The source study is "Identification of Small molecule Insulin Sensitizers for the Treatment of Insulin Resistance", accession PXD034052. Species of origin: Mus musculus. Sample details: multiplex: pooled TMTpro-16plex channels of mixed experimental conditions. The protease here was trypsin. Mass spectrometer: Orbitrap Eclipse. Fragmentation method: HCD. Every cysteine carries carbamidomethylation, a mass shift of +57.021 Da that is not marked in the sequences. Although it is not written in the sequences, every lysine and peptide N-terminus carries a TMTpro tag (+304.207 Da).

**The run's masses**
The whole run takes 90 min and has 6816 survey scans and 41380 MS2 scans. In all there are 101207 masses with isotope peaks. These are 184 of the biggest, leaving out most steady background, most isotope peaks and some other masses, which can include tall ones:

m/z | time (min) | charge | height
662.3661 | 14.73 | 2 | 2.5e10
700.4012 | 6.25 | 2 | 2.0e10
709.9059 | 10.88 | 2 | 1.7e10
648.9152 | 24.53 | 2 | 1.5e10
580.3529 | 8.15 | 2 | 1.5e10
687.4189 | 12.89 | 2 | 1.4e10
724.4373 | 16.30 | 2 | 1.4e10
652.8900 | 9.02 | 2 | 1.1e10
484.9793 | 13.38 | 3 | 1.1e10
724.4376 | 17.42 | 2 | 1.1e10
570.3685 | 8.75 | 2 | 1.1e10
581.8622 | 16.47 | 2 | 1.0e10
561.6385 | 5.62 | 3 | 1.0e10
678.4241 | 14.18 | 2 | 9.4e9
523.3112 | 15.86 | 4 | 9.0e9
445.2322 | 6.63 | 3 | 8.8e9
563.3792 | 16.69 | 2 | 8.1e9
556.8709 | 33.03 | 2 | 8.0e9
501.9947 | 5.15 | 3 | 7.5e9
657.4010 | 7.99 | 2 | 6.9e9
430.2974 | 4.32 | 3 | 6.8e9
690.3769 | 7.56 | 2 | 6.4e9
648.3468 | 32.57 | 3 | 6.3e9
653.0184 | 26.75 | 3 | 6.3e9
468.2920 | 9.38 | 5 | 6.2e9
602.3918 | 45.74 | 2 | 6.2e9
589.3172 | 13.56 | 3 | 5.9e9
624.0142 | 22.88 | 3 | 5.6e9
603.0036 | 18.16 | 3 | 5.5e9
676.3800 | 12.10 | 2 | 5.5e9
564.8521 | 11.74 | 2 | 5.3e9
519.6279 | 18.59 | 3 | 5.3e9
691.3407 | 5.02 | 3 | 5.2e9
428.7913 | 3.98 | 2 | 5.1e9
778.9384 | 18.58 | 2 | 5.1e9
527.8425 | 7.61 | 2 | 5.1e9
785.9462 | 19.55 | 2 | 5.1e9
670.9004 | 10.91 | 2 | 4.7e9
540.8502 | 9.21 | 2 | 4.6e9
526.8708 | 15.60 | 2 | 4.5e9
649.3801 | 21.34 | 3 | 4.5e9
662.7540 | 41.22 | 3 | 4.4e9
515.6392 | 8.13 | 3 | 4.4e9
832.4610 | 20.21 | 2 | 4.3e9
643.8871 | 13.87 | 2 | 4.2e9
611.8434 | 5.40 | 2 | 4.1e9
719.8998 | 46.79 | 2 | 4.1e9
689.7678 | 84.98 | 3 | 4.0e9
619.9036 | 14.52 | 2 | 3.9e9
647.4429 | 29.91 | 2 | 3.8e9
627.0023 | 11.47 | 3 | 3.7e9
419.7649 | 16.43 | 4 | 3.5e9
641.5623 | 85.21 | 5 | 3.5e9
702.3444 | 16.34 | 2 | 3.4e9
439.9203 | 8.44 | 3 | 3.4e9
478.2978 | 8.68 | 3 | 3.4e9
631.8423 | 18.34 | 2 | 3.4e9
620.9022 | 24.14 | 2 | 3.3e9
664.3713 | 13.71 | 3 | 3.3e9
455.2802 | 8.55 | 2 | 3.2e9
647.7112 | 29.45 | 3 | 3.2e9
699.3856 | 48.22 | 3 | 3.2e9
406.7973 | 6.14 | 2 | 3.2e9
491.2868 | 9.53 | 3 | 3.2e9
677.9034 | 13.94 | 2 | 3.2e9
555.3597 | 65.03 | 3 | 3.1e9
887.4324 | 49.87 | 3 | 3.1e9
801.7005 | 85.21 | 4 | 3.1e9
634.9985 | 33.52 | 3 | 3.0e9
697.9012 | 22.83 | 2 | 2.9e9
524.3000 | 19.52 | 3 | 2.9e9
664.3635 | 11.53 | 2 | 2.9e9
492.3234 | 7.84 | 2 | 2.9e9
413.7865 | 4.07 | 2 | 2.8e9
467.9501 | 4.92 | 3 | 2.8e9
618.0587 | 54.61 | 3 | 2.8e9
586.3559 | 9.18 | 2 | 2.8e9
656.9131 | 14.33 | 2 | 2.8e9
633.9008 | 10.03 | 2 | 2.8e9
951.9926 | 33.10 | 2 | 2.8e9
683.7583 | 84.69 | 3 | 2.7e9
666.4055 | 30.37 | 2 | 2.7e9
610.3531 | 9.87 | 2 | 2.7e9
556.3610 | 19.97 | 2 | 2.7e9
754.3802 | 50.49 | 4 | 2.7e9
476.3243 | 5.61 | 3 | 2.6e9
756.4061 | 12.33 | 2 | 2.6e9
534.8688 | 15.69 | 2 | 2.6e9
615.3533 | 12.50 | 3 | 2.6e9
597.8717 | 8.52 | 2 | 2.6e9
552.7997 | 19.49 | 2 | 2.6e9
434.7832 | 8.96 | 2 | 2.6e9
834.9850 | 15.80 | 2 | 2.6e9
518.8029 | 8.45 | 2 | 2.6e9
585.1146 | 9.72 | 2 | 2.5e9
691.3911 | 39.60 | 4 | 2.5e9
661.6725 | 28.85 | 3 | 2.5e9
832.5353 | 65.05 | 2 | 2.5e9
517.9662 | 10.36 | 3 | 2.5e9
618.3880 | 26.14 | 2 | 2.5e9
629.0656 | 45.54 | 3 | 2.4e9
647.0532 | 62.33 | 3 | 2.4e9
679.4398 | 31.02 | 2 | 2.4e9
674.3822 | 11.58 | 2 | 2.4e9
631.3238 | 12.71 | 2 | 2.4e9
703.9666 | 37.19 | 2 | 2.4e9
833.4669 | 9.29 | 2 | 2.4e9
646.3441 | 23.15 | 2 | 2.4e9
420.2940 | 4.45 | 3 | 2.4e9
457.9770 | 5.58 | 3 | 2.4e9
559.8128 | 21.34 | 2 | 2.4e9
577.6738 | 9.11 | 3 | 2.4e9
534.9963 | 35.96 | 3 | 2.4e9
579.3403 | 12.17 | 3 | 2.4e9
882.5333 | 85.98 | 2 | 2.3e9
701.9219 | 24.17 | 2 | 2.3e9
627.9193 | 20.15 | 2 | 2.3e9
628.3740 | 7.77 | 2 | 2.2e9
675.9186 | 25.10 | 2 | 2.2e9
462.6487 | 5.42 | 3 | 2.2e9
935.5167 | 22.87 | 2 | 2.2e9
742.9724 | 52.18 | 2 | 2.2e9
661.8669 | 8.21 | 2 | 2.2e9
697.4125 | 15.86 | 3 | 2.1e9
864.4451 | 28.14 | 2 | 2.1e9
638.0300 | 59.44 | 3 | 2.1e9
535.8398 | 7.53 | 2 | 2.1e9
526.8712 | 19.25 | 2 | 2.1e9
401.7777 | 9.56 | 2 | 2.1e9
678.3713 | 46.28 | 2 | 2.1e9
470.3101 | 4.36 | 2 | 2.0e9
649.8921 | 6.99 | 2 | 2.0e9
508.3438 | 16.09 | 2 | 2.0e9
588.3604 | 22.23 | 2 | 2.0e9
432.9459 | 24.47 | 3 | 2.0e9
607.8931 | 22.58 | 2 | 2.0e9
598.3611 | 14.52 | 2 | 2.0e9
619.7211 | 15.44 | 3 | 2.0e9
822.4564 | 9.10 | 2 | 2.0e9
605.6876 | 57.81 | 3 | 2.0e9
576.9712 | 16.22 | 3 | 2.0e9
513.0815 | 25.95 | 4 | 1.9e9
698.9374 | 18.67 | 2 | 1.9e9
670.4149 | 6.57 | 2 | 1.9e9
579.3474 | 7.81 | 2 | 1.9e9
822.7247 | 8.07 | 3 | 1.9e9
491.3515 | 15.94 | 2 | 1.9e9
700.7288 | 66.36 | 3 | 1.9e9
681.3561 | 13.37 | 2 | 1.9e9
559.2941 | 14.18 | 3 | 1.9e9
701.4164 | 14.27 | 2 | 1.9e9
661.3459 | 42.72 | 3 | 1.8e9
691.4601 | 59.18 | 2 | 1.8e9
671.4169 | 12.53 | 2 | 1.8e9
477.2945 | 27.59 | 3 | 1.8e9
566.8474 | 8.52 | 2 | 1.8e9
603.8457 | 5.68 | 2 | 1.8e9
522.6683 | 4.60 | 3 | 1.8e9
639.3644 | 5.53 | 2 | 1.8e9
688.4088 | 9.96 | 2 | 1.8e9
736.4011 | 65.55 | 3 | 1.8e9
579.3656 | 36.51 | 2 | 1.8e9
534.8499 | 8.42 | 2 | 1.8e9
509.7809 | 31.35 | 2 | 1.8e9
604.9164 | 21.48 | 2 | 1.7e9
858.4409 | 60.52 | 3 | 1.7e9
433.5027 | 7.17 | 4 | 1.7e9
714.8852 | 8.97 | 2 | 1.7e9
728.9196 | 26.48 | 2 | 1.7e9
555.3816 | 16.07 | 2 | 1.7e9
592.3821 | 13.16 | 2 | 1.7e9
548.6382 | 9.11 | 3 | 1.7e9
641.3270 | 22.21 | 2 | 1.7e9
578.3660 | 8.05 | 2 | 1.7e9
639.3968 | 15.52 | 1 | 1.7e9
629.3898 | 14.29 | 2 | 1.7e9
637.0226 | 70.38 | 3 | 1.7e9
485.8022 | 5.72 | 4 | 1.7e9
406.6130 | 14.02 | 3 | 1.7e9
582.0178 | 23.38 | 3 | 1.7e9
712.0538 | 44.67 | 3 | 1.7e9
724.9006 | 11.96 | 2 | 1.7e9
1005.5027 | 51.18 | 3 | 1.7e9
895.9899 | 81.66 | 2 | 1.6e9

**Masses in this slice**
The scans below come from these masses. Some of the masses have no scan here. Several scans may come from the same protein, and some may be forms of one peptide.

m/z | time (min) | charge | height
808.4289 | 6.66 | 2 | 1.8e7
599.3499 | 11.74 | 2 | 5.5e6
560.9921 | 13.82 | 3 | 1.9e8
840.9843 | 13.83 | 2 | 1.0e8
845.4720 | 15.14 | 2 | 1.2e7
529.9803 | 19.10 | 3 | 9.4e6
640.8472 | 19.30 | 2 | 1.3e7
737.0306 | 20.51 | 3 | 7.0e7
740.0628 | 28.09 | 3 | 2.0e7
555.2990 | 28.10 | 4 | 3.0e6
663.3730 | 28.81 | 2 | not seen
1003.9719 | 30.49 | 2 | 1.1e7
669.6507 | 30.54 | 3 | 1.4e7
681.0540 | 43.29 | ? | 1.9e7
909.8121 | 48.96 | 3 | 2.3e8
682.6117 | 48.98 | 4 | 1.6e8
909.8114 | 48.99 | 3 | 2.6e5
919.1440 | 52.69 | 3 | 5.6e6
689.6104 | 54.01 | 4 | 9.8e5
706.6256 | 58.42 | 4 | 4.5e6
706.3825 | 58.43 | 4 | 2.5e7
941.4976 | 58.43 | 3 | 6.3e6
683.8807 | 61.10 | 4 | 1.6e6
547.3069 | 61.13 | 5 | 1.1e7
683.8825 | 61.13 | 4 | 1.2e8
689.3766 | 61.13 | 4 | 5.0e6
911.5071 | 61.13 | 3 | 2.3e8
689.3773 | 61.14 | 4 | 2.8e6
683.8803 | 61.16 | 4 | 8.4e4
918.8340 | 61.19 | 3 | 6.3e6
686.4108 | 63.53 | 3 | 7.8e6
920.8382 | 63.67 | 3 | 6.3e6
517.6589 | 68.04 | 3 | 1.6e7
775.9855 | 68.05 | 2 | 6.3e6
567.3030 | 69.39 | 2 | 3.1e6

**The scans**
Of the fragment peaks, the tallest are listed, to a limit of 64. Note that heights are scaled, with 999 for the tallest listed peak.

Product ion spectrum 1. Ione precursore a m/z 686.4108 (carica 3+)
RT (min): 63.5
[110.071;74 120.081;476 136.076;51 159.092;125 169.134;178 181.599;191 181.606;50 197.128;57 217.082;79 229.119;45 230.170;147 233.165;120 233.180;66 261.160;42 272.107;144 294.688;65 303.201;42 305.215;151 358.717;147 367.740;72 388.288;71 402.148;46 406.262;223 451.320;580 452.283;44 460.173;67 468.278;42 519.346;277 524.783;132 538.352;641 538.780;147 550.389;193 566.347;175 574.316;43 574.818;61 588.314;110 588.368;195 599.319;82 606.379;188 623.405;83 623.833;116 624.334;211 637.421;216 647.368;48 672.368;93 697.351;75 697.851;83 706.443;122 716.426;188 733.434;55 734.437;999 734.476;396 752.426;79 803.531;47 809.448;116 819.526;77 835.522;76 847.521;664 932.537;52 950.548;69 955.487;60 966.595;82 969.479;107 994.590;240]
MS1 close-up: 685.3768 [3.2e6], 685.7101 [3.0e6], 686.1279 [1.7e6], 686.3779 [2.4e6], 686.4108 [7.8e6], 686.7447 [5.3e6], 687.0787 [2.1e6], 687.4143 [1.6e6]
Ranking:
1) TLSQLFIDTPVSK (prob. 0.99)
Source protein: Polycystin-2 (Pkd2, O35245)
Peak annotations:
451.320 → y1
538.352 → y2
637.421 → y3
734.476 → y4
367.740 → y4^2
835.522 → y5
950.548 → y6
406.262 → b1
519.346 → b2
606.379 → b3
734.437 → b4
847.521 → b5
994.590 → b6
932.537 → y6-18
588.368 → b3-18
716.426 → b4-18
706.443 → a4
819.526 → a5
966.595 → a6
169.134 → internal-PV-28
197.128 → internal-PV
217.082 → internal-DT
229.119 → internal-ID
233.165 → internal-LF-28
261.160 → internal-LF
120.081 → imm(F)
305.215 → intact tag

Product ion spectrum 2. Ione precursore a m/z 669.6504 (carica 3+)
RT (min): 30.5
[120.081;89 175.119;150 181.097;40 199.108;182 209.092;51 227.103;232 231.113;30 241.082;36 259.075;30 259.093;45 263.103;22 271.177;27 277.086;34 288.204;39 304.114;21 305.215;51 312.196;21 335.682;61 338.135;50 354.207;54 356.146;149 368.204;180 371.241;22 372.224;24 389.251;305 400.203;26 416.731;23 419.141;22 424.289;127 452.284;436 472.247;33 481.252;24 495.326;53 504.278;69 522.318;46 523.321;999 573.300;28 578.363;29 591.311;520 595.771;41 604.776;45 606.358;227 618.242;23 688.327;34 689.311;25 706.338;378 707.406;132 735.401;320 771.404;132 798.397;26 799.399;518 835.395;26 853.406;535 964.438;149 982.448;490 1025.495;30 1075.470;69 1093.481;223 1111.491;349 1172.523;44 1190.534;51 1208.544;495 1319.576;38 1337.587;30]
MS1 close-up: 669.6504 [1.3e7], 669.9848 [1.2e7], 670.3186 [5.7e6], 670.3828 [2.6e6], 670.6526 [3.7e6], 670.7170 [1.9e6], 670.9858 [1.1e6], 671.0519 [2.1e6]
Ranking:
1) FAM[Oxidation]EPEEFDSDTLR (prob. 0.99)
Source protein: Protein disulfide-isomerase A4 (Pdia4, P08003)
Peak annotations:
175.119 → y1
288.204 → y2
389.251 → y3
504.278 → y4
591.311 → y5
706.338 → y6
853.406 → y7
982.448 → y8
1111.491 → y9
1208.544 → y10
604.776 → y10^2
1337.587 → y11
452.284 → b1
523.321 → b2
799.399 → b4
1025.495 → b6
271.177 → y2-17
371.241 → y3-18
372.224 → y3-17
573.300 → y5-18
688.327 → y6-18
689.311 → y6-17
835.395 → y7-18
964.438 → y8-18
1093.481 → y9-18
1190.534 → y10-18
595.771 → y10-18^2
1319.576 → y11-18
606.358 → b3-64
735.401 → b4-64
424.289 → a1
495.326 → a2
771.404 → a4
199.108 → internal-EP-28
209.092 → internal-EP-18
227.103 → internal-EP
241.082 → internal-EE-18
259.075 → internal-M[Oxidation]E-18
259.093 → internal-EE
263.103 → internal-FD
277.086 → internal-M[Oxidation]E
304.114 → internal-SDT
338.135 → internal-EPE-18
356.146 → internal-EPE
419.141 → internal-DSDT
618.242 → internal-PEEFD
120.081 → imm(F)
305.215 → intact tag

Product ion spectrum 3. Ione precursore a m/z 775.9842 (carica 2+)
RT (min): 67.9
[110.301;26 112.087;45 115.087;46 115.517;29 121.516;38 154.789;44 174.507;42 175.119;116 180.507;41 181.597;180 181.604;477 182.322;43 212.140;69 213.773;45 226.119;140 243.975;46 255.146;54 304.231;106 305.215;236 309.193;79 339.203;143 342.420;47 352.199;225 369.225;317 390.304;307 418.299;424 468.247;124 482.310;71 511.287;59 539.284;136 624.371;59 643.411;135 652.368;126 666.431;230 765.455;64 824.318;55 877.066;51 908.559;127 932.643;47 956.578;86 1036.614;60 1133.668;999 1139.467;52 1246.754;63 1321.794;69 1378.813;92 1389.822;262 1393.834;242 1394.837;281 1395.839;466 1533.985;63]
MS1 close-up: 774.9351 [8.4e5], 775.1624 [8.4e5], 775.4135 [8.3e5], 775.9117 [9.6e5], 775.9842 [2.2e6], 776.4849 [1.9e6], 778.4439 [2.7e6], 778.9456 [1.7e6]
Ranking:
1) LPQLEALLPPR (prob. 0.99)
Source protein: DnaJ homolog subfamily A member 4 (Dnaja4, Q9JMC3)
Peak annotations:
175.119 → y1
369.225 → y3
482.310 → y4
666.431 → y6
908.559 → y8
1036.614 → y9
1133.668 → y10
418.299 → b1
643.411 → b3
956.578 → b6
255.146 → y2-17
352.199 → y3-17
390.304 → a1
226.119 → internal-PQ
339.203 → internal-PQL
468.247 → internal-PQLE
539.284 → internal-PQLEA
652.368 → internal-PQLEAL
112.087 → imm(R-17)
305.215 → intact tag

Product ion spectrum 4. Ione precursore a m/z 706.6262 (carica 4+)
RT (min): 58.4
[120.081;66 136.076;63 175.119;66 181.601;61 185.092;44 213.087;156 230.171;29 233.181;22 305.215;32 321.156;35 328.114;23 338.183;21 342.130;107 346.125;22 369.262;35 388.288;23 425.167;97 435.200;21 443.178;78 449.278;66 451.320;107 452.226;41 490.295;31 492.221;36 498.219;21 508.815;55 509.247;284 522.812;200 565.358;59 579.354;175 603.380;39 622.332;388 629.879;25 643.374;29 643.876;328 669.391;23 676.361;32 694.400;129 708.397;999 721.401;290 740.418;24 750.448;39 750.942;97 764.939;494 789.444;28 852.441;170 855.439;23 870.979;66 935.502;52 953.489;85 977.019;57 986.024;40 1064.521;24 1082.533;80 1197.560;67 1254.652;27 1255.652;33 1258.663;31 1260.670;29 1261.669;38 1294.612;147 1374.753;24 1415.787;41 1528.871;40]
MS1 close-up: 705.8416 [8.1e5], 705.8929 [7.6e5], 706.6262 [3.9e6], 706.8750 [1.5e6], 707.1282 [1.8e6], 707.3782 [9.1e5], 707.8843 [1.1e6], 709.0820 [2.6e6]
Ranking:
1) KCFIEEIPDETMVIGNYR selected as M+1 (prob. 0.99)
Source protein: Transmembrane emp24 domain-containing protein 9 (Tmed9, Q99KF1)
Peak annotations:
175.119 → y1
338.183 → y2
452.226 → y3
509.247 → y4
622.332 → y5
721.401 → y6
852.441 → y7
953.489 → y8
1082.533 → y9
1197.560 → y10
1294.612 → y11
369.262 → b1^2
449.278 → b2^2
522.812 → b3^2
579.354 → b4^2
643.876 → b5^2
1415.787 → b6
708.397 → b6^2
1528.871 → b7
764.939 → b7^2
870.979 → b9^2
935.502 → b10^2
986.024 → b11^2
321.156 → y2-17
435.200 → y3-17
492.221 → y4-17
1064.521 → y9-18
977.019 → b11-18^2
185.092 → internal-PD-28
213.087 → internal-PD
328.114 → internal-DET-18
342.130 → internal-PDE
346.125 → internal-DET
443.178 → internal-PDET
120.081 → imm(F)
136.076 → imm(Y)
305.215 → intact tag

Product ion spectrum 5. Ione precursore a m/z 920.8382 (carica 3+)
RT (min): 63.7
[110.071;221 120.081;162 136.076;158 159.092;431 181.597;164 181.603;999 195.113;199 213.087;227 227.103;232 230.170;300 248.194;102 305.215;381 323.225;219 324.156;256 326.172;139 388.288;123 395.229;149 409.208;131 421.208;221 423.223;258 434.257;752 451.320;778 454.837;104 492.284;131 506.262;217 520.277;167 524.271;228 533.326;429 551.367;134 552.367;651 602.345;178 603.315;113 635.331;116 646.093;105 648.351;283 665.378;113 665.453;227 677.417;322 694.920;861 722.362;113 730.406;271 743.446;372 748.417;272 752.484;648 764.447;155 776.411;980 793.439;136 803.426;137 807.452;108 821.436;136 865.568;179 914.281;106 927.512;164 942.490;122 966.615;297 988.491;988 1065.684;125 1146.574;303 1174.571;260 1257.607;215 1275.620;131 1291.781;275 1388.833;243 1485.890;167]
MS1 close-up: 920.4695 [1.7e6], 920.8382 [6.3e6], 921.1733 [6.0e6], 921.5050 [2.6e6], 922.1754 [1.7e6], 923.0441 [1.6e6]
Ranking:
1) EVS[Formyl]QPDWTPPPEVTLSLTK (prob. 0.65)
2) EVSQPDWT[Formyl]PPPEVTLSLTK (prob. 0.05)
Positional isomers that this scan does not fully resolve.
Source protein: Protein disulfide-isomerase A4 (Pdia4, P08003), if the peptide is right
Peak annotations for the leading candidate:
451.320 → y1
552.367 → y2
665.453 → y3
752.484 → y4
865.568 → y5
966.615 → y6
1065.684 → y7
1291.781 → y9
1388.833 → y10
694.920 → y10^2
1485.890 → y11
743.446 → y11^2
434.257 → b1
533.326 → b2
648.351 → b3
776.411 → b4
988.491 → b6
1174.571 → b7
1275.620 → b8
1257.607 → b8-18
748.417 → a4
1146.574 → a7
195.113 → internal-PP
213.087 → internal-PD
227.103 → internal-PE
324.156 → internal-PPE
326.172 → internal-PEV
421.208 → internal-PPPE
423.223 → internal-PPEV
520.277 → internal-PPPEV
524.271 → internal-PPEVT
159.092 → imm(W)
305.215 → intact tag

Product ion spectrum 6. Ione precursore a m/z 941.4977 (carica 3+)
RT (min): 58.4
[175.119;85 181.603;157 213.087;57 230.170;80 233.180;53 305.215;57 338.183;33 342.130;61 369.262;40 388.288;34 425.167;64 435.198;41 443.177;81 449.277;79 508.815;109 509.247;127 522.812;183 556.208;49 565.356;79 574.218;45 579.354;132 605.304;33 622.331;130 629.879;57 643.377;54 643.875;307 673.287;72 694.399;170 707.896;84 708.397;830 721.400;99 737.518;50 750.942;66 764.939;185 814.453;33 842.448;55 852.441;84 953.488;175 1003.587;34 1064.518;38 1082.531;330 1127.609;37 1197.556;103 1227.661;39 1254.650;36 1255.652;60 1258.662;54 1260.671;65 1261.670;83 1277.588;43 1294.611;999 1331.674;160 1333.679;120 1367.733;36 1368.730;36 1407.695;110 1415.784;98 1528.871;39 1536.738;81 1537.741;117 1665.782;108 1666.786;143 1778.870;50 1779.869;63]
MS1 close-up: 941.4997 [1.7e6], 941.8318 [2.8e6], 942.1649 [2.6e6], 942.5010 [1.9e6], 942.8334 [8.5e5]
Ranking:
1) KCFIEEIPDETMVIGNYR (prob. 0.99)
Source protein: Transmembrane emp24 domain-containing protein 9 (Tmed9, Q99KF1)
Peak annotations:
175.119 → y1
338.183 → y2
509.247 → y4
622.331 → y5
721.400 → y6
852.441 → y7
953.488 → y8
1082.531 → y9
1197.556 → y10
1294.611 → y11
1407.695 → y12
1536.738 → y13
1665.782 → y14
1778.870 → y15
737.518 → b1
369.262 → b1^2
449.277 → b2^2
522.812 → b3^2
579.354 → b4^2
643.875 → b5^2
1415.784 → b6
708.397 → b6^2
1528.871 → b7
764.939 → b7^2
435.198 → y3-17
605.304 → y5-17
1064.518 → y9-18
1277.588 → y11-17
213.087 → internal-PD
342.130 → internal-PDE
443.177 → internal-PDET
574.218 → internal-PDETM
673.287 → internal-PDETMV
305.215 → intact tag
1537.741 → y13+i
1666.786 → y14+i
1779.869 → y15+i

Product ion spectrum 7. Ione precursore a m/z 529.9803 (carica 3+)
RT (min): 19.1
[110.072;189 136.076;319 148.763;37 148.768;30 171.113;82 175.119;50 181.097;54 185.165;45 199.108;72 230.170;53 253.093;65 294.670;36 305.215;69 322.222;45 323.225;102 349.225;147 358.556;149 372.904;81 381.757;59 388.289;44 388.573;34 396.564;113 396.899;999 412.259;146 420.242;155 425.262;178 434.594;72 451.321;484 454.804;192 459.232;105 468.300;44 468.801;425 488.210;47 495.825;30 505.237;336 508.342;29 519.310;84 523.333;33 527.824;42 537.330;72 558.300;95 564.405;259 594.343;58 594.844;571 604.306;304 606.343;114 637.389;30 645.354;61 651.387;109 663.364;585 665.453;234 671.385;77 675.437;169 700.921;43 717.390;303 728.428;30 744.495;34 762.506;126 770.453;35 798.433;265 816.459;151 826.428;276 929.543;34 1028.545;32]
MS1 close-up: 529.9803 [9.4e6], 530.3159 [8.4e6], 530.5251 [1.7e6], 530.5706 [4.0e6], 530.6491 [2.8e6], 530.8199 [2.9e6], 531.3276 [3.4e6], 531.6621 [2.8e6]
Ranking:
1) DVSGYPTIK (prob. 0.50)
2) DVSGYPTLK (prob. 0.50)
The sequence fits with Ile and with Leu.
Source protein: Protein disulfide-isomerase A4 (Pdia4, P08003)
Peak annotations for the leading candidate:
451.321 → y1
564.405 → y2
665.453 → y3
762.506 → y4
381.757 → y4^2
420.242 → b1
519.310 → b2
606.343 → b3
663.364 → b4
826.428 → b5
744.495 → y4-18
645.354 → b4-18
798.433 → a5
136.076 → imm(Y)
305.215 → intact tag

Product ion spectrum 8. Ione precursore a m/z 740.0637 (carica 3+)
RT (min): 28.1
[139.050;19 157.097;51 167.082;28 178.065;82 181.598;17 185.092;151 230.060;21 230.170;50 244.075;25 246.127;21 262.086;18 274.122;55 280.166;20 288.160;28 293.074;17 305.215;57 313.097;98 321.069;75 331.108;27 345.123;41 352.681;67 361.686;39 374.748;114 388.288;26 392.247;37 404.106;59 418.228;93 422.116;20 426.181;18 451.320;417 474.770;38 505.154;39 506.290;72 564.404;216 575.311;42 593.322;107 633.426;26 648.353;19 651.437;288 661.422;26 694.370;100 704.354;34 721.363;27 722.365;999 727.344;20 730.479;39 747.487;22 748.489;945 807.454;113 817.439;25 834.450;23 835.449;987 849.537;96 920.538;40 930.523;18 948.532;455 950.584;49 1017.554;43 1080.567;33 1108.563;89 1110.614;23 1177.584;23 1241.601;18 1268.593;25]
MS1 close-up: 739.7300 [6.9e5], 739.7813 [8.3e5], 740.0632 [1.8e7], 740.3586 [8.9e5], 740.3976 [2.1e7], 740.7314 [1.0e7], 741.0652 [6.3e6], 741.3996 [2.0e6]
Ranking:
1) SNSEIICCTTPSLK (prob. 0.99)
Source protein: Hepatocyte growth factor receptor (Met, P16056)
Peak annotations:
451.320 → y1
564.404 → y2
651.437 → y3
748.489 → y4
374.748 → y4^2
849.537 → y5
950.584 → y6
1110.614 → y7
392.247 → b1
506.290 → b2
593.322 → b3
722.365 → b4
835.449 → b5
948.532 → b6
1108.563 → b7
1268.593 → b8
633.426 → y3-18
730.479 → y4-18
575.311 → b3-18
704.354 → b4-18
817.439 → b5-18
930.523 → b6-18
694.370 → a4
807.454 → a5
920.538 → a6
1080.567 → a7
157.097 → internal-PS-28
167.082 → internal-PS-18
185.092 → internal-PS
244.075 → internal-CT-18
246.127 → internal-IC-28
262.086 → internal-CT
274.122 → internal-IC
293.074 → internal-CC-28
321.069 → internal-CC
404.106 → internal-CCT-18
422.116 → internal-CCT
305.215 → intact tag

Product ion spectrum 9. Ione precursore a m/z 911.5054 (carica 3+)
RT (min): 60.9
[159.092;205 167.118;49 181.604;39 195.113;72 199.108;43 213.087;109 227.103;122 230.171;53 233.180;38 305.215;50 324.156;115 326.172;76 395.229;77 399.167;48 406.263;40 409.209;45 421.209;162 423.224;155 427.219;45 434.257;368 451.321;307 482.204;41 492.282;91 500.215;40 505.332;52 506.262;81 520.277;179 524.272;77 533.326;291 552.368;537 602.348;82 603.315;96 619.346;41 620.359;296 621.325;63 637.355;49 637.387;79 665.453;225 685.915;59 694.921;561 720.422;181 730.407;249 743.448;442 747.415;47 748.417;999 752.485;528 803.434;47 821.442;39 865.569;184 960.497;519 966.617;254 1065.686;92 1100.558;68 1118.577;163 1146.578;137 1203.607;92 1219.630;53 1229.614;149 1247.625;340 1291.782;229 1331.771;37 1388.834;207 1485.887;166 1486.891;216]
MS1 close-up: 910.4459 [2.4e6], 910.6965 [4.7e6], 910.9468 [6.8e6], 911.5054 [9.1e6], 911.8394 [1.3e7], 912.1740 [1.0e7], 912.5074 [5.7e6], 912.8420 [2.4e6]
Ranking:
1) EVSQPDWTPPPEVTLSLTK (prob. 0.99)
Source protein: Protein disulfide-isomerase A4 (Pdia4, P08003)
Peak annotations:
451.321 → y1
552.368 → y2
665.453 → y3
752.485 → y4
865.569 → y5
966.617 → y6
1065.686 → y7
1291.782 → y9
1388.834 → y10
694.921 → y10^2
1485.887 → y11
743.448 → y11^2
434.257 → b1
533.326 → b2
620.359 → b3
748.417 → b4
960.497 → b6
1146.578 → b7
1247.625 → b8
637.387 → y9-18^2
685.915 → y10-18^2
602.348 → b3-18
730.407 → b4-18
1229.614 → b8-18
406.263 → a1
505.332 → a2
720.422 → a4
1118.577 → a7
1219.630 → a8
167.118 → internal-PP-28
195.113 → internal-PP
199.108 → internal-TP
213.087 → internal-PD
227.103 → internal-PE
324.156 → internal-PPE
326.172 → internal-PEV
399.167 → internal-PDW
421.209 → internal-PPPE
423.224 → internal-PPEV
427.219 → internal-PEVT
500.215 → internal-PDWT
520.277 → internal-PPPEV
524.272 → internal-PPEVT
621.325 → internal-PPPEVT
637.355 → internal-PPEVTL
159.092 → imm(W)
305.215 → intact tag
1486.891 → y11+i

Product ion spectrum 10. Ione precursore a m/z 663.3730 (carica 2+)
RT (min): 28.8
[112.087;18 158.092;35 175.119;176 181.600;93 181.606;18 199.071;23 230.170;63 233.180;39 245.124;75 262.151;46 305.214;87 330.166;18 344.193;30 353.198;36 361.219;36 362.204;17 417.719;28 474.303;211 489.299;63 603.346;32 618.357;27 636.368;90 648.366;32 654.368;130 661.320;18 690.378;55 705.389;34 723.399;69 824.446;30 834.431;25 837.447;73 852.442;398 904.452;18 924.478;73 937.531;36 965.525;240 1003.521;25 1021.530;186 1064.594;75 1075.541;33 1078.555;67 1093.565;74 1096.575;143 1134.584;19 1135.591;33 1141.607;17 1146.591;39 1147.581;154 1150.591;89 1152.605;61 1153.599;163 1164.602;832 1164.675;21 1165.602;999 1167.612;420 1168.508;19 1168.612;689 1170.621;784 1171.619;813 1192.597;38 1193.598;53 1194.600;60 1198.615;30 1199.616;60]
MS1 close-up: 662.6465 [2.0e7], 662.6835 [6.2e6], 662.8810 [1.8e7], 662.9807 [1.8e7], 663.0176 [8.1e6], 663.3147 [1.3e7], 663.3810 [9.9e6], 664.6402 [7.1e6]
Ranking:
1) PSFSELVSR (prob. 0.99)
Source protein: Hepatocyte growth factor receptor (Met, P16056)
Peak annotations:
175.119 → y1
262.151 → y2
361.219 → y3
474.303 → y4
603.346 → y5
690.378 → y6
837.447 → y7
924.478 → y8
489.299 → b2
636.368 → b3
723.399 → b4
852.442 → b5
965.525 → b6
1064.594 → b7
158.092 → y1-17
245.124 → y2-17
344.193 → y3-17
618.357 → b3-18
705.389 → b4-18
834.431 → b5-18
824.446 → a5
937.531 → a6
654.368 → parent-18^2
330.166 → internal-SEL
112.087 → imm(R-17)
305.214 → intact tag

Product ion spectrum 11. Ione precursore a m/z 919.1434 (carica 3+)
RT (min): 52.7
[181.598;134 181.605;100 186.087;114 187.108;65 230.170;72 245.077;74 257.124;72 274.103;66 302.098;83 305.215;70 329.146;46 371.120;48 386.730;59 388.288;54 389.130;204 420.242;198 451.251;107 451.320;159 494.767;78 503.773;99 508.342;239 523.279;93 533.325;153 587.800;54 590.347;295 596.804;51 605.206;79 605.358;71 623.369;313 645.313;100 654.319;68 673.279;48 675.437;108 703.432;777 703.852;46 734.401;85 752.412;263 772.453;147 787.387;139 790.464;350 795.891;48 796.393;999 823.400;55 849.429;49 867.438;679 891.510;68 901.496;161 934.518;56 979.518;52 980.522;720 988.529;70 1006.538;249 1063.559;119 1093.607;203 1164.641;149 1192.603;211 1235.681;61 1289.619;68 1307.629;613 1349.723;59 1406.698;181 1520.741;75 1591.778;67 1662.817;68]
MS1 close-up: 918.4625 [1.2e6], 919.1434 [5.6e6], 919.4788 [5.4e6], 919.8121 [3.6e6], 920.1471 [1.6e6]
Ranking:
1) DLGLSESGEDVNAAILDES[Formyl]GK (prob. 0.90)
Source protein: Protein disulfide-isomerase A4 (Pdia4, P08003)
Peak annotations:
451.320 → y1
508.342 → y2
623.369 → y3
752.412 → y4
867.438 → y5
980.522 → y6
1093.607 → y7
1164.641 → y8
1235.681 → y9
1349.723 → y10
420.242 → b1
533.325 → b2
590.347 → b3
703.432 → b4
790.464 → b5
1006.538 → b7
1063.559 → b8
1192.603 → b9
1307.629 → b10
1406.698 → b11
1520.741 → b12
1591.778 → b13
1662.817 → b14
605.358 → y3-18
734.401 → y4-18
849.429 → y5-18
772.453 → b5-18
901.496 → b6-18
988.529 → b7-18
1289.619 → b10-18
675.437 → a4
186.087 → internal-NA
245.077 → internal-ED
257.124 → internal-NAA
274.103 → internal-ESG
302.098 → internal-GED
329.146 → internal-DVN
389.130 → internal-SGED
305.215 → intact tag

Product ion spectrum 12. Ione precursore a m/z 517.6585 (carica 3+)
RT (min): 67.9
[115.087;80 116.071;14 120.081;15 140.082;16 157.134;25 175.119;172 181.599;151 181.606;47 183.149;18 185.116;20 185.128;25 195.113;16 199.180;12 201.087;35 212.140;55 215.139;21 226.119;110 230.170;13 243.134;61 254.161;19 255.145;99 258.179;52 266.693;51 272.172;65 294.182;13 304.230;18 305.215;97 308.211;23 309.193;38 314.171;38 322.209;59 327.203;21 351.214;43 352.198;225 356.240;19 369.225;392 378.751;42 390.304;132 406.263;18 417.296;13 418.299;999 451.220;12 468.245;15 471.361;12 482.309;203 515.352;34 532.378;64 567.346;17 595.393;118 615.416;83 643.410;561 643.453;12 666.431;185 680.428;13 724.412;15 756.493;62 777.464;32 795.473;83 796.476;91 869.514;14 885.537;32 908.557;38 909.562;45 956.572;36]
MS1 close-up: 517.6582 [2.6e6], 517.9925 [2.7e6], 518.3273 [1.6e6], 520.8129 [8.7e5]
Same neutral mass as scan 3, at another charge and at about the same time. The peaks in common include scan 3's b1, b3, b6, y1, y3, y4, y6 and y8.
Ranking:
1) LPQLEALLPPR (prob. 0.99)
Source protein: DnaJ homolog subfamily A member 4 (Dnaja4, Q9JMC3)
Peak annotations:
175.119 → y1
272.172 → y2
369.225 → y3
185.116 → y3^2
482.309 → y4
595.393 → y5
666.431 → y6
795.473 → y7
908.557 → y8
418.299 → b1
515.352 → b2
643.410 → b3
756.493 → b4
885.537 → b5
956.572 → b6
254.161 → y2-18
255.145 → y2-17
351.214 → y3-18
352.198 → y3-17
777.464 → y7-18
390.304 → a1
615.416 → a3
157.134 → internal-AL-28
185.128 → internal-AL
195.113 → internal-PP
201.087 → internal-EA
215.139 → internal-LE-28
226.119 → internal-PQ
243.134 → internal-LE
314.171 → internal-LEA
468.245 → internal-PQLE
305.215 → intact tag

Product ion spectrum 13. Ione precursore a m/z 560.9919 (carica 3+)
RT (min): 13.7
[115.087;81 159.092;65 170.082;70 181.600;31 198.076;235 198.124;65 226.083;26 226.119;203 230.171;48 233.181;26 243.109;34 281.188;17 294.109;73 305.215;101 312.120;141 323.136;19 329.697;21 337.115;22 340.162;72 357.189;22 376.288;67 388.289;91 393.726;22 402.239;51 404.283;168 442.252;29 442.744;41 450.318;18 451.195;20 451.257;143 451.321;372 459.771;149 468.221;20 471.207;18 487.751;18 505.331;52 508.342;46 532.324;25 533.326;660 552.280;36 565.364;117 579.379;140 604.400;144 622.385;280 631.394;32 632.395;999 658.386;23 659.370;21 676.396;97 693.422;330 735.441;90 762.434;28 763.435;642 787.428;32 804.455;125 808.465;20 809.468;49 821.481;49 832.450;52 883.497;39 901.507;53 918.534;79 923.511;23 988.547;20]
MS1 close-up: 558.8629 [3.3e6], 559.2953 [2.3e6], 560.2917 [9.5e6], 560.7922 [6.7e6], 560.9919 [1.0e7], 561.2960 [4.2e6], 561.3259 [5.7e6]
Ranking:
1) VEVMPQNQK (prob. 0.99)
Source protein: ATP synthase peripheral stalk subunit d, mitochondrial (Atp5pd, Q9DCX2)
Peak annotations:
451.321 → y1
579.379 → y2
693.422 → y3
821.481 → y4
918.534 → y5
459.771 → y5^2
404.283 → b1
533.326 → b2
632.395 → b3
763.435 → b4
988.547 → b6
676.396 → y3-17
804.455 → y4-17
901.507 → y5-17
451.257 → y5-17^2
376.288 → a1
505.331 → a2
604.400 → a3
735.441 → a4
198.124 → internal-PQ-28
226.119 → internal-PQ
243.109 → internal-QN
340.162 → internal-PQN
468.221 → internal-PQNQ
305.215 → intact tag

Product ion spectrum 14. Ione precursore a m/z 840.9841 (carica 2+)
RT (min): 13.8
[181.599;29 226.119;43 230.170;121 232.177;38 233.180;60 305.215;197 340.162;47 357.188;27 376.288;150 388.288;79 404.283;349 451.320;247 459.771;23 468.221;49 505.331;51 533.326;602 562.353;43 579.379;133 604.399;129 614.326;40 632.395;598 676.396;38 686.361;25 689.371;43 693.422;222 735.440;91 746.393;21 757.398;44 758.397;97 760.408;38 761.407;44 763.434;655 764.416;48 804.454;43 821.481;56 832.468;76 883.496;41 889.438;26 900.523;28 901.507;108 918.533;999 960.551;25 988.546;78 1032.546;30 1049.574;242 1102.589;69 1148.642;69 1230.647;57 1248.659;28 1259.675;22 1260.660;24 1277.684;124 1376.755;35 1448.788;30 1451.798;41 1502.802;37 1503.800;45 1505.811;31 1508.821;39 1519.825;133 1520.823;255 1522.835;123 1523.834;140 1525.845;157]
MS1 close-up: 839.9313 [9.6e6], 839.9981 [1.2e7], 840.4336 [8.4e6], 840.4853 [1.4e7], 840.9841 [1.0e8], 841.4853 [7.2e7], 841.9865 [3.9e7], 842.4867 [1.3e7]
Same neutral mass as scan 13, in a different charge state and at about the same time. Recurring here: scan 13's b4, b6, y1, y2, y3, y4, y5 and y5^2.
Ranking:
1) VEVMPQNQK (prob. 0.99)
Source protein: ATP synthase peripheral stalk subunit d, mitochondrial (Atp5pd, Q9DCX2)
Peak annotations:
451.320 → y1
579.379 → y2
693.422 → y3
821.481 → y4
918.533 → y5
459.771 → y5^2
1049.574 → y6
1148.642 → y7
1277.684 → y8
404.283 → b1
533.326 → b2
632.395 → b3
763.434 → b4
988.546 → b6
1102.589 → b7
1230.647 → b8
562.353 → y2-17
676.396 → y3-17
804.454 → y4-17
901.507 → y5-17
1032.546 → y6-17
1259.675 → y8-18
1260.660 → y8-17
376.288 → a1
505.331 → a2
604.399 → a3
735.440 → a4
960.551 → a6
832.468 → parent-17^2
226.119 → internal-PQ
340.162 → internal-PQN
468.221 → internal-PQNQ
305.215 → intact tag

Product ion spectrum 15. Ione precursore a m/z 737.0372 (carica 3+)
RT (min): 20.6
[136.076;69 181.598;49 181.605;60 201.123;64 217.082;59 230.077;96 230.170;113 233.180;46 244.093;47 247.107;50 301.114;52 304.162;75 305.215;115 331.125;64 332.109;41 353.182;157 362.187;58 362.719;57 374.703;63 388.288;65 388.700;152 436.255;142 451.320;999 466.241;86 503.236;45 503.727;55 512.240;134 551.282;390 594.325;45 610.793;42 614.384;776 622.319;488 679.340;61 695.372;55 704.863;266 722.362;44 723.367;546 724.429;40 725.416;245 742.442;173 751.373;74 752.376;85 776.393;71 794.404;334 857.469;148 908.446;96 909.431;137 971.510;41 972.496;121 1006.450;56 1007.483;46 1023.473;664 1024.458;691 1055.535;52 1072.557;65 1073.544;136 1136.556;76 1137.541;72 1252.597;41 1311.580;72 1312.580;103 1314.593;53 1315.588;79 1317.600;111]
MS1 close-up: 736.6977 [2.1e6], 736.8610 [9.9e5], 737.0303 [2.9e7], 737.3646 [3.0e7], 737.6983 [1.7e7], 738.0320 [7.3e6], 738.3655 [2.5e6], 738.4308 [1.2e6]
Ranking:
1) MDATANDITN[Deamidated]DQYK (prob. 0.98)
Source protein: Protein disulfide-isomerase A4 (Pdia4, P08003)
Peak annotations:
451.320 → y1
614.384 → y2
742.442 → y3
857.469 → y4
972.496 → y5
1073.544 → y6
436.255 → b1
551.282 → b2
622.319 → b3
723.367 → b4
794.404 → b5
908.446 → b6
1023.473 → b7
1136.556 → b8
724.429 → y3-18
725.416 → y3-17
1055.535 → y6-18
776.393 → b5-18
1006.450 → b7-17
594.325 → a3
695.372 → a4
217.082 → internal-TN[Deamidated]
230.077 → internal-ND
244.093 → internal-DQ
301.114 → internal-AND
332.109 → internal-TN[Deamidated]D
136.076 → imm(Y)
305.215 → intact tag

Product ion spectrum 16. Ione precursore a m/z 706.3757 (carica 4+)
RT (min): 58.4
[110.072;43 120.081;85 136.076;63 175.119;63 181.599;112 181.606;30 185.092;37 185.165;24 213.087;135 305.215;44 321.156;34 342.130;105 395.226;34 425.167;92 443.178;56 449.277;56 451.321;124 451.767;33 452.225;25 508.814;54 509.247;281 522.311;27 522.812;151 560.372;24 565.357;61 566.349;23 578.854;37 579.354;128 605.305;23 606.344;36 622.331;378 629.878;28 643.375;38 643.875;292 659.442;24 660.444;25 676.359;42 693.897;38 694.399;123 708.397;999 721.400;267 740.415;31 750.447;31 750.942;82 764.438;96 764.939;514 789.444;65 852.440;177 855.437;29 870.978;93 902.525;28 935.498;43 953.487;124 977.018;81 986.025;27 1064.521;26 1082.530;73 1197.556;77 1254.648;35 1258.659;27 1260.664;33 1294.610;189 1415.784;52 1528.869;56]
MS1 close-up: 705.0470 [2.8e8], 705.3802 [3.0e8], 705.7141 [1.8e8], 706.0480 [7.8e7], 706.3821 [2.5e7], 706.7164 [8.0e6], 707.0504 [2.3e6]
The same neutral mass as scan 6, in a different charge state and at about the same time. The peaks in common include that scan's y4, y5, y6, y7, y8, y9, y10 and y11.
Ranking:
1) KCFIEEIPDETMVIGNYR (prob. 0.99)
Source protein: Transmembrane emp24 domain-containing protein 9 (Tmed9, Q99KF1)
Peak annotations:
175.119 → y1
452.225 → y3
509.247 → y4
622.331 → y5
721.400 → y6
852.440 → y7
953.487 → y8
1082.530 → y9
1197.556 → y10
1294.610 → y11
449.277 → b2^2
522.812 → b3^2
579.354 → b4^2
643.875 → b5^2
1415.784 → b6
708.397 → b6^2
1528.869 → b7
764.939 → b7^2
870.978 → b9^2
935.498 → b10^2
986.025 → b11^2
321.156 → y2-17
605.305 → y5-17
1064.521 → y9-18
977.018 → b11-18^2
185.092 → internal-PD-28
213.087 → internal-PD
342.130 → internal-PDE
443.178 → internal-PDET
120.081 → imm(F)
136.076 → imm(Y)
305.215 → intact tag

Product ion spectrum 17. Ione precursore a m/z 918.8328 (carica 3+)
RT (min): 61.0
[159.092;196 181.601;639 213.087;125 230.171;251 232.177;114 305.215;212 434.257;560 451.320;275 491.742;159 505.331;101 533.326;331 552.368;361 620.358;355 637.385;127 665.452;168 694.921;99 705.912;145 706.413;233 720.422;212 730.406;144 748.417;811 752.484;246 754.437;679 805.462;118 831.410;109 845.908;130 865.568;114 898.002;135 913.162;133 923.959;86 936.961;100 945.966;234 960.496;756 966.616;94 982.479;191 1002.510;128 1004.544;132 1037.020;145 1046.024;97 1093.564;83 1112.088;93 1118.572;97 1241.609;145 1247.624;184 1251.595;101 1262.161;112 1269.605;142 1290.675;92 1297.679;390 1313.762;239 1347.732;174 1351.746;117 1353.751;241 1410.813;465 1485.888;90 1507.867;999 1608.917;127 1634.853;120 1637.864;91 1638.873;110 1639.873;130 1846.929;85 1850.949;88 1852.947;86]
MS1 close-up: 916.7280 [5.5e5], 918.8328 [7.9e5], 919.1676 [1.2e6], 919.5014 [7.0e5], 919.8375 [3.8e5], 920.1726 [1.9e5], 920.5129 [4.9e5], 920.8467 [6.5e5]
Relative to scan 9, this peptide measures about 21.98 Da heavier. Shared peaks include that scan's b6, b8, y1, y2, y3, y4, y5 and y6. Moved by the same mass, divided by the ion's charge: that scan's y9 to 1313.762, y10 to 1410.813, y10^2 to 705.912, y11 to 1507.867, y11^2 to 754.437.
Ranking:
1) EVSQPDWTPPPEVTLSLTK plus a sodium ion in place of a proton (+21.982 Da), site not determined (prob. 0.90)
Source protein: Protein disulfide-isomerase A4 (Pdia4, P08003)
Peak annotations:
451.320 → y1
552.368 → y2
665.452 → y3
752.484 → y4
865.568 → y5
966.616 → y6
1313.762 → y9
1410.813 → y10
705.912 → y10^2
1507.867 → y11
754.437 → y11^2
1608.917 → y12
898.002 → y13^2
434.257 → b1
533.326 → b2
620.358 → b3
748.417 → b4
960.496 → b6
1247.624 → b8
730.406 → b4-18
505.331 → a2
720.422 → a4
913.162 → parent-17^3
213.087 → internal-PD
159.092 → imm(W)
305.215 → intact tag
706.413 → y10^2+i

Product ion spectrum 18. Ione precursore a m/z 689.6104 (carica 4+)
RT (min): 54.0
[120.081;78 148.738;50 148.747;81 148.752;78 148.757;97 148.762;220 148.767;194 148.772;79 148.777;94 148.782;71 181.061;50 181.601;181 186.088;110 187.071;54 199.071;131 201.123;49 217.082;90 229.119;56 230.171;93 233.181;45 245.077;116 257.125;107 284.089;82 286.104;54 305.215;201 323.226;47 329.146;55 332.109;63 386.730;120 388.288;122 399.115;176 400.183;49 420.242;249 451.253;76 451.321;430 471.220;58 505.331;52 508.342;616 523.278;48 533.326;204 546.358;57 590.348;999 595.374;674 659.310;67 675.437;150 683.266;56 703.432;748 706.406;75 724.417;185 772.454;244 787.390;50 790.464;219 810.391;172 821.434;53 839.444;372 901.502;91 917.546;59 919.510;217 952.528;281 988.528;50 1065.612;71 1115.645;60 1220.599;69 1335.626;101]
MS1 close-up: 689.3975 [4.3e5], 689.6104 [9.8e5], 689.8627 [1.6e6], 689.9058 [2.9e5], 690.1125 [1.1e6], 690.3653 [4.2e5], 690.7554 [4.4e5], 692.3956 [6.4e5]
Same neutral mass as scan 11, in a different charge state. A modification may sit on another residue here, which would move the fragments between the two sites. The peaks in common include scan 11's b1, b2, b3, b4, b5, y1 and y2.
Ranking:
1) DLGLSES[Formyl]GEDVNAAILDESGK (prob. 0.65)
Source protein: Protein disulfide-isomerase A4 (Pdia4, P08003), if the peptide is right
Peak annotations:
451.321 → y1
508.342 → y2
595.374 → y3
724.417 → y4
839.444 → y5
952.528 → y6
1065.612 → y7
420.242 → b1
533.326 → b2
590.348 → b3
703.432 → b4
790.464 → b5
919.510 → b6
1220.599 → b9
1335.626 → b10
706.406 → y4-18
821.434 → y5-18
772.454 → b5-18
901.502 → b6-18
505.331 → a2
675.437 → a4
186.088 → internal-NA
187.071 → internal-GE
199.071 → internal-SE-18
201.123 → internal-LS
217.082 → internal-SE
229.119 → internal-LD
245.077 → internal-ES[Formyl]
257.125 → internal-NAA
329.146 → internal-DVN
332.109 → internal-SES[Formyl]
400.183 → internal-DVNA
305.215 → intact tag

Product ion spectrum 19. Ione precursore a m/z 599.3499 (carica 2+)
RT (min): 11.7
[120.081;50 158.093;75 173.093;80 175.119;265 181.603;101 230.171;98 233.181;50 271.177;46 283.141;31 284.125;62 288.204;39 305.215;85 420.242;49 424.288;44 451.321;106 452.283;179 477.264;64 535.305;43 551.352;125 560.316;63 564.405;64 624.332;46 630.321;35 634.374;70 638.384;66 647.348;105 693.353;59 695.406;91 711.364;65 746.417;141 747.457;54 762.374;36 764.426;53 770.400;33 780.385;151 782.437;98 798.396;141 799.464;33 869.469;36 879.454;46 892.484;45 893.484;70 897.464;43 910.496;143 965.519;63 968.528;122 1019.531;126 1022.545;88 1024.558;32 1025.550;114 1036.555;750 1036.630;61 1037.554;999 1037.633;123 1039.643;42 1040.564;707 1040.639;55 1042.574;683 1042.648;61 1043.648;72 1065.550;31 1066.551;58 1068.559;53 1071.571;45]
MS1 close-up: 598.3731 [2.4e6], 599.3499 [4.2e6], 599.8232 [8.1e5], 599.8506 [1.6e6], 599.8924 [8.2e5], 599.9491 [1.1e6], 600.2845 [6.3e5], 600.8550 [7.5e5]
Ranking:
1) FVSGSQLR (prob. 0.99)
Source protein: ATP synthase peripheral stalk subunit d, mitochondrial (Atp5pd, Q9DCX2)
Peak annotations:
175.119 → y1
288.204 → y2
560.316 → y5
647.348 → y6
746.417 → y7
452.283 → b1
551.352 → b2
638.384 → b3
695.406 → b4
782.437 → b5
910.496 → b6
158.093 → y1-17
271.177 → y2-17
630.321 → y6-17
764.426 → b5-18
892.484 → b6-18
424.288 → a1
120.081 → imm(F)
305.215 → intact tag

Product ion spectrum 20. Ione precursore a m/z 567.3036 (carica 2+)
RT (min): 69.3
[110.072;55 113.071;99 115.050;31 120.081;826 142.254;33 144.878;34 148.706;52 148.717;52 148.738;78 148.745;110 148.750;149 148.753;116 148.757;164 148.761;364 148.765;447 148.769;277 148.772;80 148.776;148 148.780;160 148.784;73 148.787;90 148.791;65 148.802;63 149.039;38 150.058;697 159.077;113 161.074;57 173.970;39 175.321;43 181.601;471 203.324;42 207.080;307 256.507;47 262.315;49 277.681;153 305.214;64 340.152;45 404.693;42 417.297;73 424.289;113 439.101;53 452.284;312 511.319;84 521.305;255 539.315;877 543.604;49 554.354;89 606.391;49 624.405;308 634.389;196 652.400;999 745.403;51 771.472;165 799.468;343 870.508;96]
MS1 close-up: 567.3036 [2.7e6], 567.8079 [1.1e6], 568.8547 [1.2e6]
Ranking:
1) FSLFAGGM (prob. 0.99)
Source protein: Transmembrane emp24 domain-containing protein 9 (Tmed9, Q99KF1)
Peak annotations:
150.058 → y1
207.080 → y2
452.284 → b1
539.315 → b2
652.400 → b3
799.468 → b4
870.508 → b5
521.305 → b2-18
634.389 → b3-18
424.289 → a1
511.319 → a2
624.405 → a3
771.472 → a4
115.050 → internal-GG
120.081 → imm(F)
305.214 → intact tag

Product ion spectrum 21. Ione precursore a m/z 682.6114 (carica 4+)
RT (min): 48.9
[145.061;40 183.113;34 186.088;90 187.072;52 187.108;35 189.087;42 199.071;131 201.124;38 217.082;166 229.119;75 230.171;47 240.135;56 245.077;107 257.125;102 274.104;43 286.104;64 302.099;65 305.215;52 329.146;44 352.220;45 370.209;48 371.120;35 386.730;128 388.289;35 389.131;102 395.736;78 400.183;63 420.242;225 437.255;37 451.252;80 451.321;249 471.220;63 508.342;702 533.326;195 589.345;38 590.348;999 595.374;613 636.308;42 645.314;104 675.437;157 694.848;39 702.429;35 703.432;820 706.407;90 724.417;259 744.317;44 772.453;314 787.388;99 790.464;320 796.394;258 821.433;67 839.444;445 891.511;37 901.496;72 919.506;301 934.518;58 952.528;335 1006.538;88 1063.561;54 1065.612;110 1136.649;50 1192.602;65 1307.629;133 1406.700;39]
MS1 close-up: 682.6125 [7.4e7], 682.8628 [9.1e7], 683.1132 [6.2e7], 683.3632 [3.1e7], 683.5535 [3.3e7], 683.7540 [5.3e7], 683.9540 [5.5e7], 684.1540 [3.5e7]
Compared with scan 11, this peptide measures about 27.99 Da lighter. Shared peaks include scan 11's b5, b7, b8, b9, b10, b11, y1 and y2. Moved by the same mass: that scan's y3 to 595.374, y4 to 724.417, y5 to 839.444, y6 to 952.528, y7 to 1065.612.
Ranking:
1) DLGLSESGEDVNAAILDESGK (prob. 0.99)
Source protein: Protein disulfide-isomerase A4 (Pdia4, P08003)
Peak annotations:
451.321 → y1
508.342 → y2
595.374 → y3
724.417 → y4
839.444 → y5
952.528 → y6
1065.612 → y7
1136.649 → y8
420.242 → b1
533.326 → b2
590.348 → b3
703.432 → b4
790.464 → b5
919.506 → b6
1006.538 → b7
1063.561 → b8
1192.602 → b9
1307.629 → b10
1406.700 → b11
706.407 → y4-18
821.433 → y5-18
934.518 → y6-18
772.453 → b5-18
901.496 → b6-18
675.437 → a4
891.511 → a6
145.061 → internal-SG
183.113 → internal-LS-18
186.088 → internal-NA
187.072 → internal-GE
189.087 → internal-SE-28
199.071 → internal-SE-18
201.124 → internal-LS
217.082 → internal-SE
229.119 → internal-LD
245.077 → internal-ED
257.125 → internal-NAA
274.104 → internal-ESG
302.099 → internal-GED
329.146 → internal-DVN
370.209 → internal-NAAI
389.131 → internal-SGED
400.183 → internal-DVNA
305.215 → intact tag

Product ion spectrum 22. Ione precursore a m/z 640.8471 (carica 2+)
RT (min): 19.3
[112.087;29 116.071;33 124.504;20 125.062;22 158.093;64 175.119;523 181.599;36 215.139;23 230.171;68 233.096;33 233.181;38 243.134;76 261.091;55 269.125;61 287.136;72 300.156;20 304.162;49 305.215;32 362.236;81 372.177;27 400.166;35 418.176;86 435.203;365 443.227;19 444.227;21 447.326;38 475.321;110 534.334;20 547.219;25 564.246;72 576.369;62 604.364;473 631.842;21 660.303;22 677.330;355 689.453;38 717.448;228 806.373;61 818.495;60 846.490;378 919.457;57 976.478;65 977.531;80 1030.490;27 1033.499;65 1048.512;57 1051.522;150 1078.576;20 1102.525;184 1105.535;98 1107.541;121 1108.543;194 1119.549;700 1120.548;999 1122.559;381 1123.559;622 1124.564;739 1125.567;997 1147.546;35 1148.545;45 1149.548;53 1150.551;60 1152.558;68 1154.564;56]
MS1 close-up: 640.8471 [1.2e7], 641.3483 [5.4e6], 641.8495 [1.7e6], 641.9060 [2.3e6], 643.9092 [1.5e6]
Ranking:
1) GLEIEMER (prob. 0.99)
Source protein: Polycystin-2 (Pkd2, O35245)
Peak annotations:
175.119 → y1
304.162 → y2
435.203 → y3
564.246 → y4
677.330 → y5
806.373 → y6
919.457 → y7
362.236 → b1
475.321 → b2
604.364 → b3
717.448 → b4
846.490 → b5
977.531 → b6
158.093 → y1-17
287.136 → y2-17
418.176 → y3-17
547.219 → y4-17
660.303 → y5-17
447.326 → a2
576.369 → a3
689.453 → a4
818.495 → a5
631.842 → parent-18^2
372.177 → internal-EIE
112.087 → imm(R-17)
305.215 → intact tag

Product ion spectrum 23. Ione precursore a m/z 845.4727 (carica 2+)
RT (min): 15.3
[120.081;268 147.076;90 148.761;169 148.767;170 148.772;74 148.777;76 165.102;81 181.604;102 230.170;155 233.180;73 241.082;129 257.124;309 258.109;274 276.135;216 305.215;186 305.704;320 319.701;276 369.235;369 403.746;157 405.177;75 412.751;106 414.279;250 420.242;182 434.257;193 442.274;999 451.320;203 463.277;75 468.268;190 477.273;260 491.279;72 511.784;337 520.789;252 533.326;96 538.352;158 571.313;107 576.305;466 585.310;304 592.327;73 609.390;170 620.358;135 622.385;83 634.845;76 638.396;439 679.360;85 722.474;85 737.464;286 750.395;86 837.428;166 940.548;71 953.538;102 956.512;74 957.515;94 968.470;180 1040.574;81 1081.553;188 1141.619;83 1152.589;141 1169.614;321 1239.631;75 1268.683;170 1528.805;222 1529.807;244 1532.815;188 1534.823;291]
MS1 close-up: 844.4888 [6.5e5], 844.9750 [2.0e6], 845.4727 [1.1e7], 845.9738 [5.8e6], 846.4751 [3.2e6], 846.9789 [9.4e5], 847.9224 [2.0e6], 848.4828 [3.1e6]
Ranking:
1) DATSASMLASK (prob. 0.99)
Source protein: Protein disulfide-isomerase A4 (Pdia4, P08003)
Peak annotations:
451.320 → y1
538.352 → y2
609.390 → y3
722.474 → y4
940.548 → y6
420.242 → b1
491.279 → b2
592.327 → b3
679.360 → b4
750.395 → b5
837.428 → b6
968.470 → b7
1081.553 → b8
1152.589 → b9
1239.631 → b10
305.215 → intact tag

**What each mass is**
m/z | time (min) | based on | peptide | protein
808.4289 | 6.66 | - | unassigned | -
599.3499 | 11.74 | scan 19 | FVSGSQLR | Atp5pd
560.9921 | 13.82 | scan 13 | VEVMPQNQK | Atp5pd
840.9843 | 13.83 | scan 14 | VEVMPQNQK | Atp5pd
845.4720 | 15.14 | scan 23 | DATSASMLASK | Pdia4
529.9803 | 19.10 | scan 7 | DVSGYPTIK (I or L uncertain) | Pdia4
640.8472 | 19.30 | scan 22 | GLEIEMER | Pkd2
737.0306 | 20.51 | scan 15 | MDATANDITN[Deamidated]DQYK | Pdia4
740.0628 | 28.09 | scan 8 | SNSEIICCTTPSLK | Met
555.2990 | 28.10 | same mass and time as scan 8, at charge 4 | SNSEIICCTTPSLK | Met
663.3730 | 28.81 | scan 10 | PSFSELVSR | Met
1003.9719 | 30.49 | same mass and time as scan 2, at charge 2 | FAM[Oxidation]EPEEFDSDTLR | Pdia4
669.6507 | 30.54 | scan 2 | FAM[Oxidation]EPEEFDSDTLR | Pdia4
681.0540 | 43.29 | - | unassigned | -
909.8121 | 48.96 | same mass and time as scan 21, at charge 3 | DLGLSESGEDVNAAILDESGK | Pdia4
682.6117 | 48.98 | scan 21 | DLGLSESGEDVNAAILDESGK | Pdia4
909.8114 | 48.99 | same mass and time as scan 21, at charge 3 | DLGLSESGEDVNAAILDESGK | Pdia4
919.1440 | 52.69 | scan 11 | DLGLSESGEDVNAAILDES[Formyl]GK | Pdia4
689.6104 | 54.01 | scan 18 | DLGLSES[Formyl]GEDVNAAILDESGK (uncertain) | Pdia4, if the peptide is right
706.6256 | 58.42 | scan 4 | KCFIEEIPDETMVIGNYR selected as M+1 | Tmed9
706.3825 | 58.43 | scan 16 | KCFIEEIPDETMVIGNYR | Tmed9
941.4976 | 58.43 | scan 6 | KCFIEEIPDETMVIGNYR | Tmed9
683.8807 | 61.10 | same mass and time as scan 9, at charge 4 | EVSQPDWTPPPEVTLSLTK | Pdia4
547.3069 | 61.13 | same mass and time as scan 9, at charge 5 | EVSQPDWTPPPEVTLSLTK | Pdia4
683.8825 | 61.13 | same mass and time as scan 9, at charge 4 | EVSQPDWTPPPEVTLSLTK | Pdia4
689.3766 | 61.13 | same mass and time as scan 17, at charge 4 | EVSQPDWTPPPEVTLSLTK plus a sodium ion in place of a proton (+21.982 Da), site not determined | Pdia4
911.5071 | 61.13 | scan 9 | EVSQPDWTPPPEVTLSLTK | Pdia4
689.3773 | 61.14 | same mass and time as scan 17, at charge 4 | EVSQPDWTPPPEVTLSLTK, carrying a sodium ion in place of a proton (+21.982 Da) at an undetermined site | Pdia4
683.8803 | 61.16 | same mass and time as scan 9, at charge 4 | EVSQPDWTPPPEVTLSLTK | Pdia4
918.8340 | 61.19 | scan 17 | EVSQPDWTPPPEVTLSLTK, carrying a sodium ion in place of a proton (+21.982 Da) at an undetermined site | Pdia4
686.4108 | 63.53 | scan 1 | TLSQLFIDTPVSK | Pkd2
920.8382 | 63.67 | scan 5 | EVS[Formyl]QPDWTPPPEVTLSLTK (uncertain) | Pdia4, if the peptide is right
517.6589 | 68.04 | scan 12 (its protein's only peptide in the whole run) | LPQLEALLPPR | Dnaja4 (rests on one peptide)
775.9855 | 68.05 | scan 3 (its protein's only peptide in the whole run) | LPQLEALLPPR | Dnaja4 (rests on one peptide)
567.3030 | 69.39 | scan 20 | FSLFAGGM | Tmed9

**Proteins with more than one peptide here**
- Scans 1 and 22: 2 peptides of Polycystin-2 (Pkd2, O35245). These scans cover residues 47-54 and 250-262 of its 966 residues.
- Scans 2, 7, 9, 11, 15, 17, 21 and 23: 6 peptides of Protein disulfide-isomerase A4 (Pdia4, P08003). These scans cover residues 114-124, 126-134, 159-177, 457-477, 479-492 and 576-589 of its 638 residues. Scans 5 and 18 may belong here too.
- Scans 4, 6, 16 and 20: 2 peptides of Transmembrane emp24 domain-containing protein 9 (Tmed9, Q99KF1). These scans cover residues 48-65 and 129-136 of its 235 residues.
- Scans 8 and 10: 2 peptides of Hepatocyte growth factor receptor (Met, P16056). These scans cover residues 793-806 and 1326-1334 of its 1379 residues.
- Scans 13, 14 and 19: 2 peptides of ATP synthase peripheral stalk subunit d, mitochondrial (Atp5pd, Q9DCX2). These scans cover residues 17-25 and 104-111 of its 161 residues.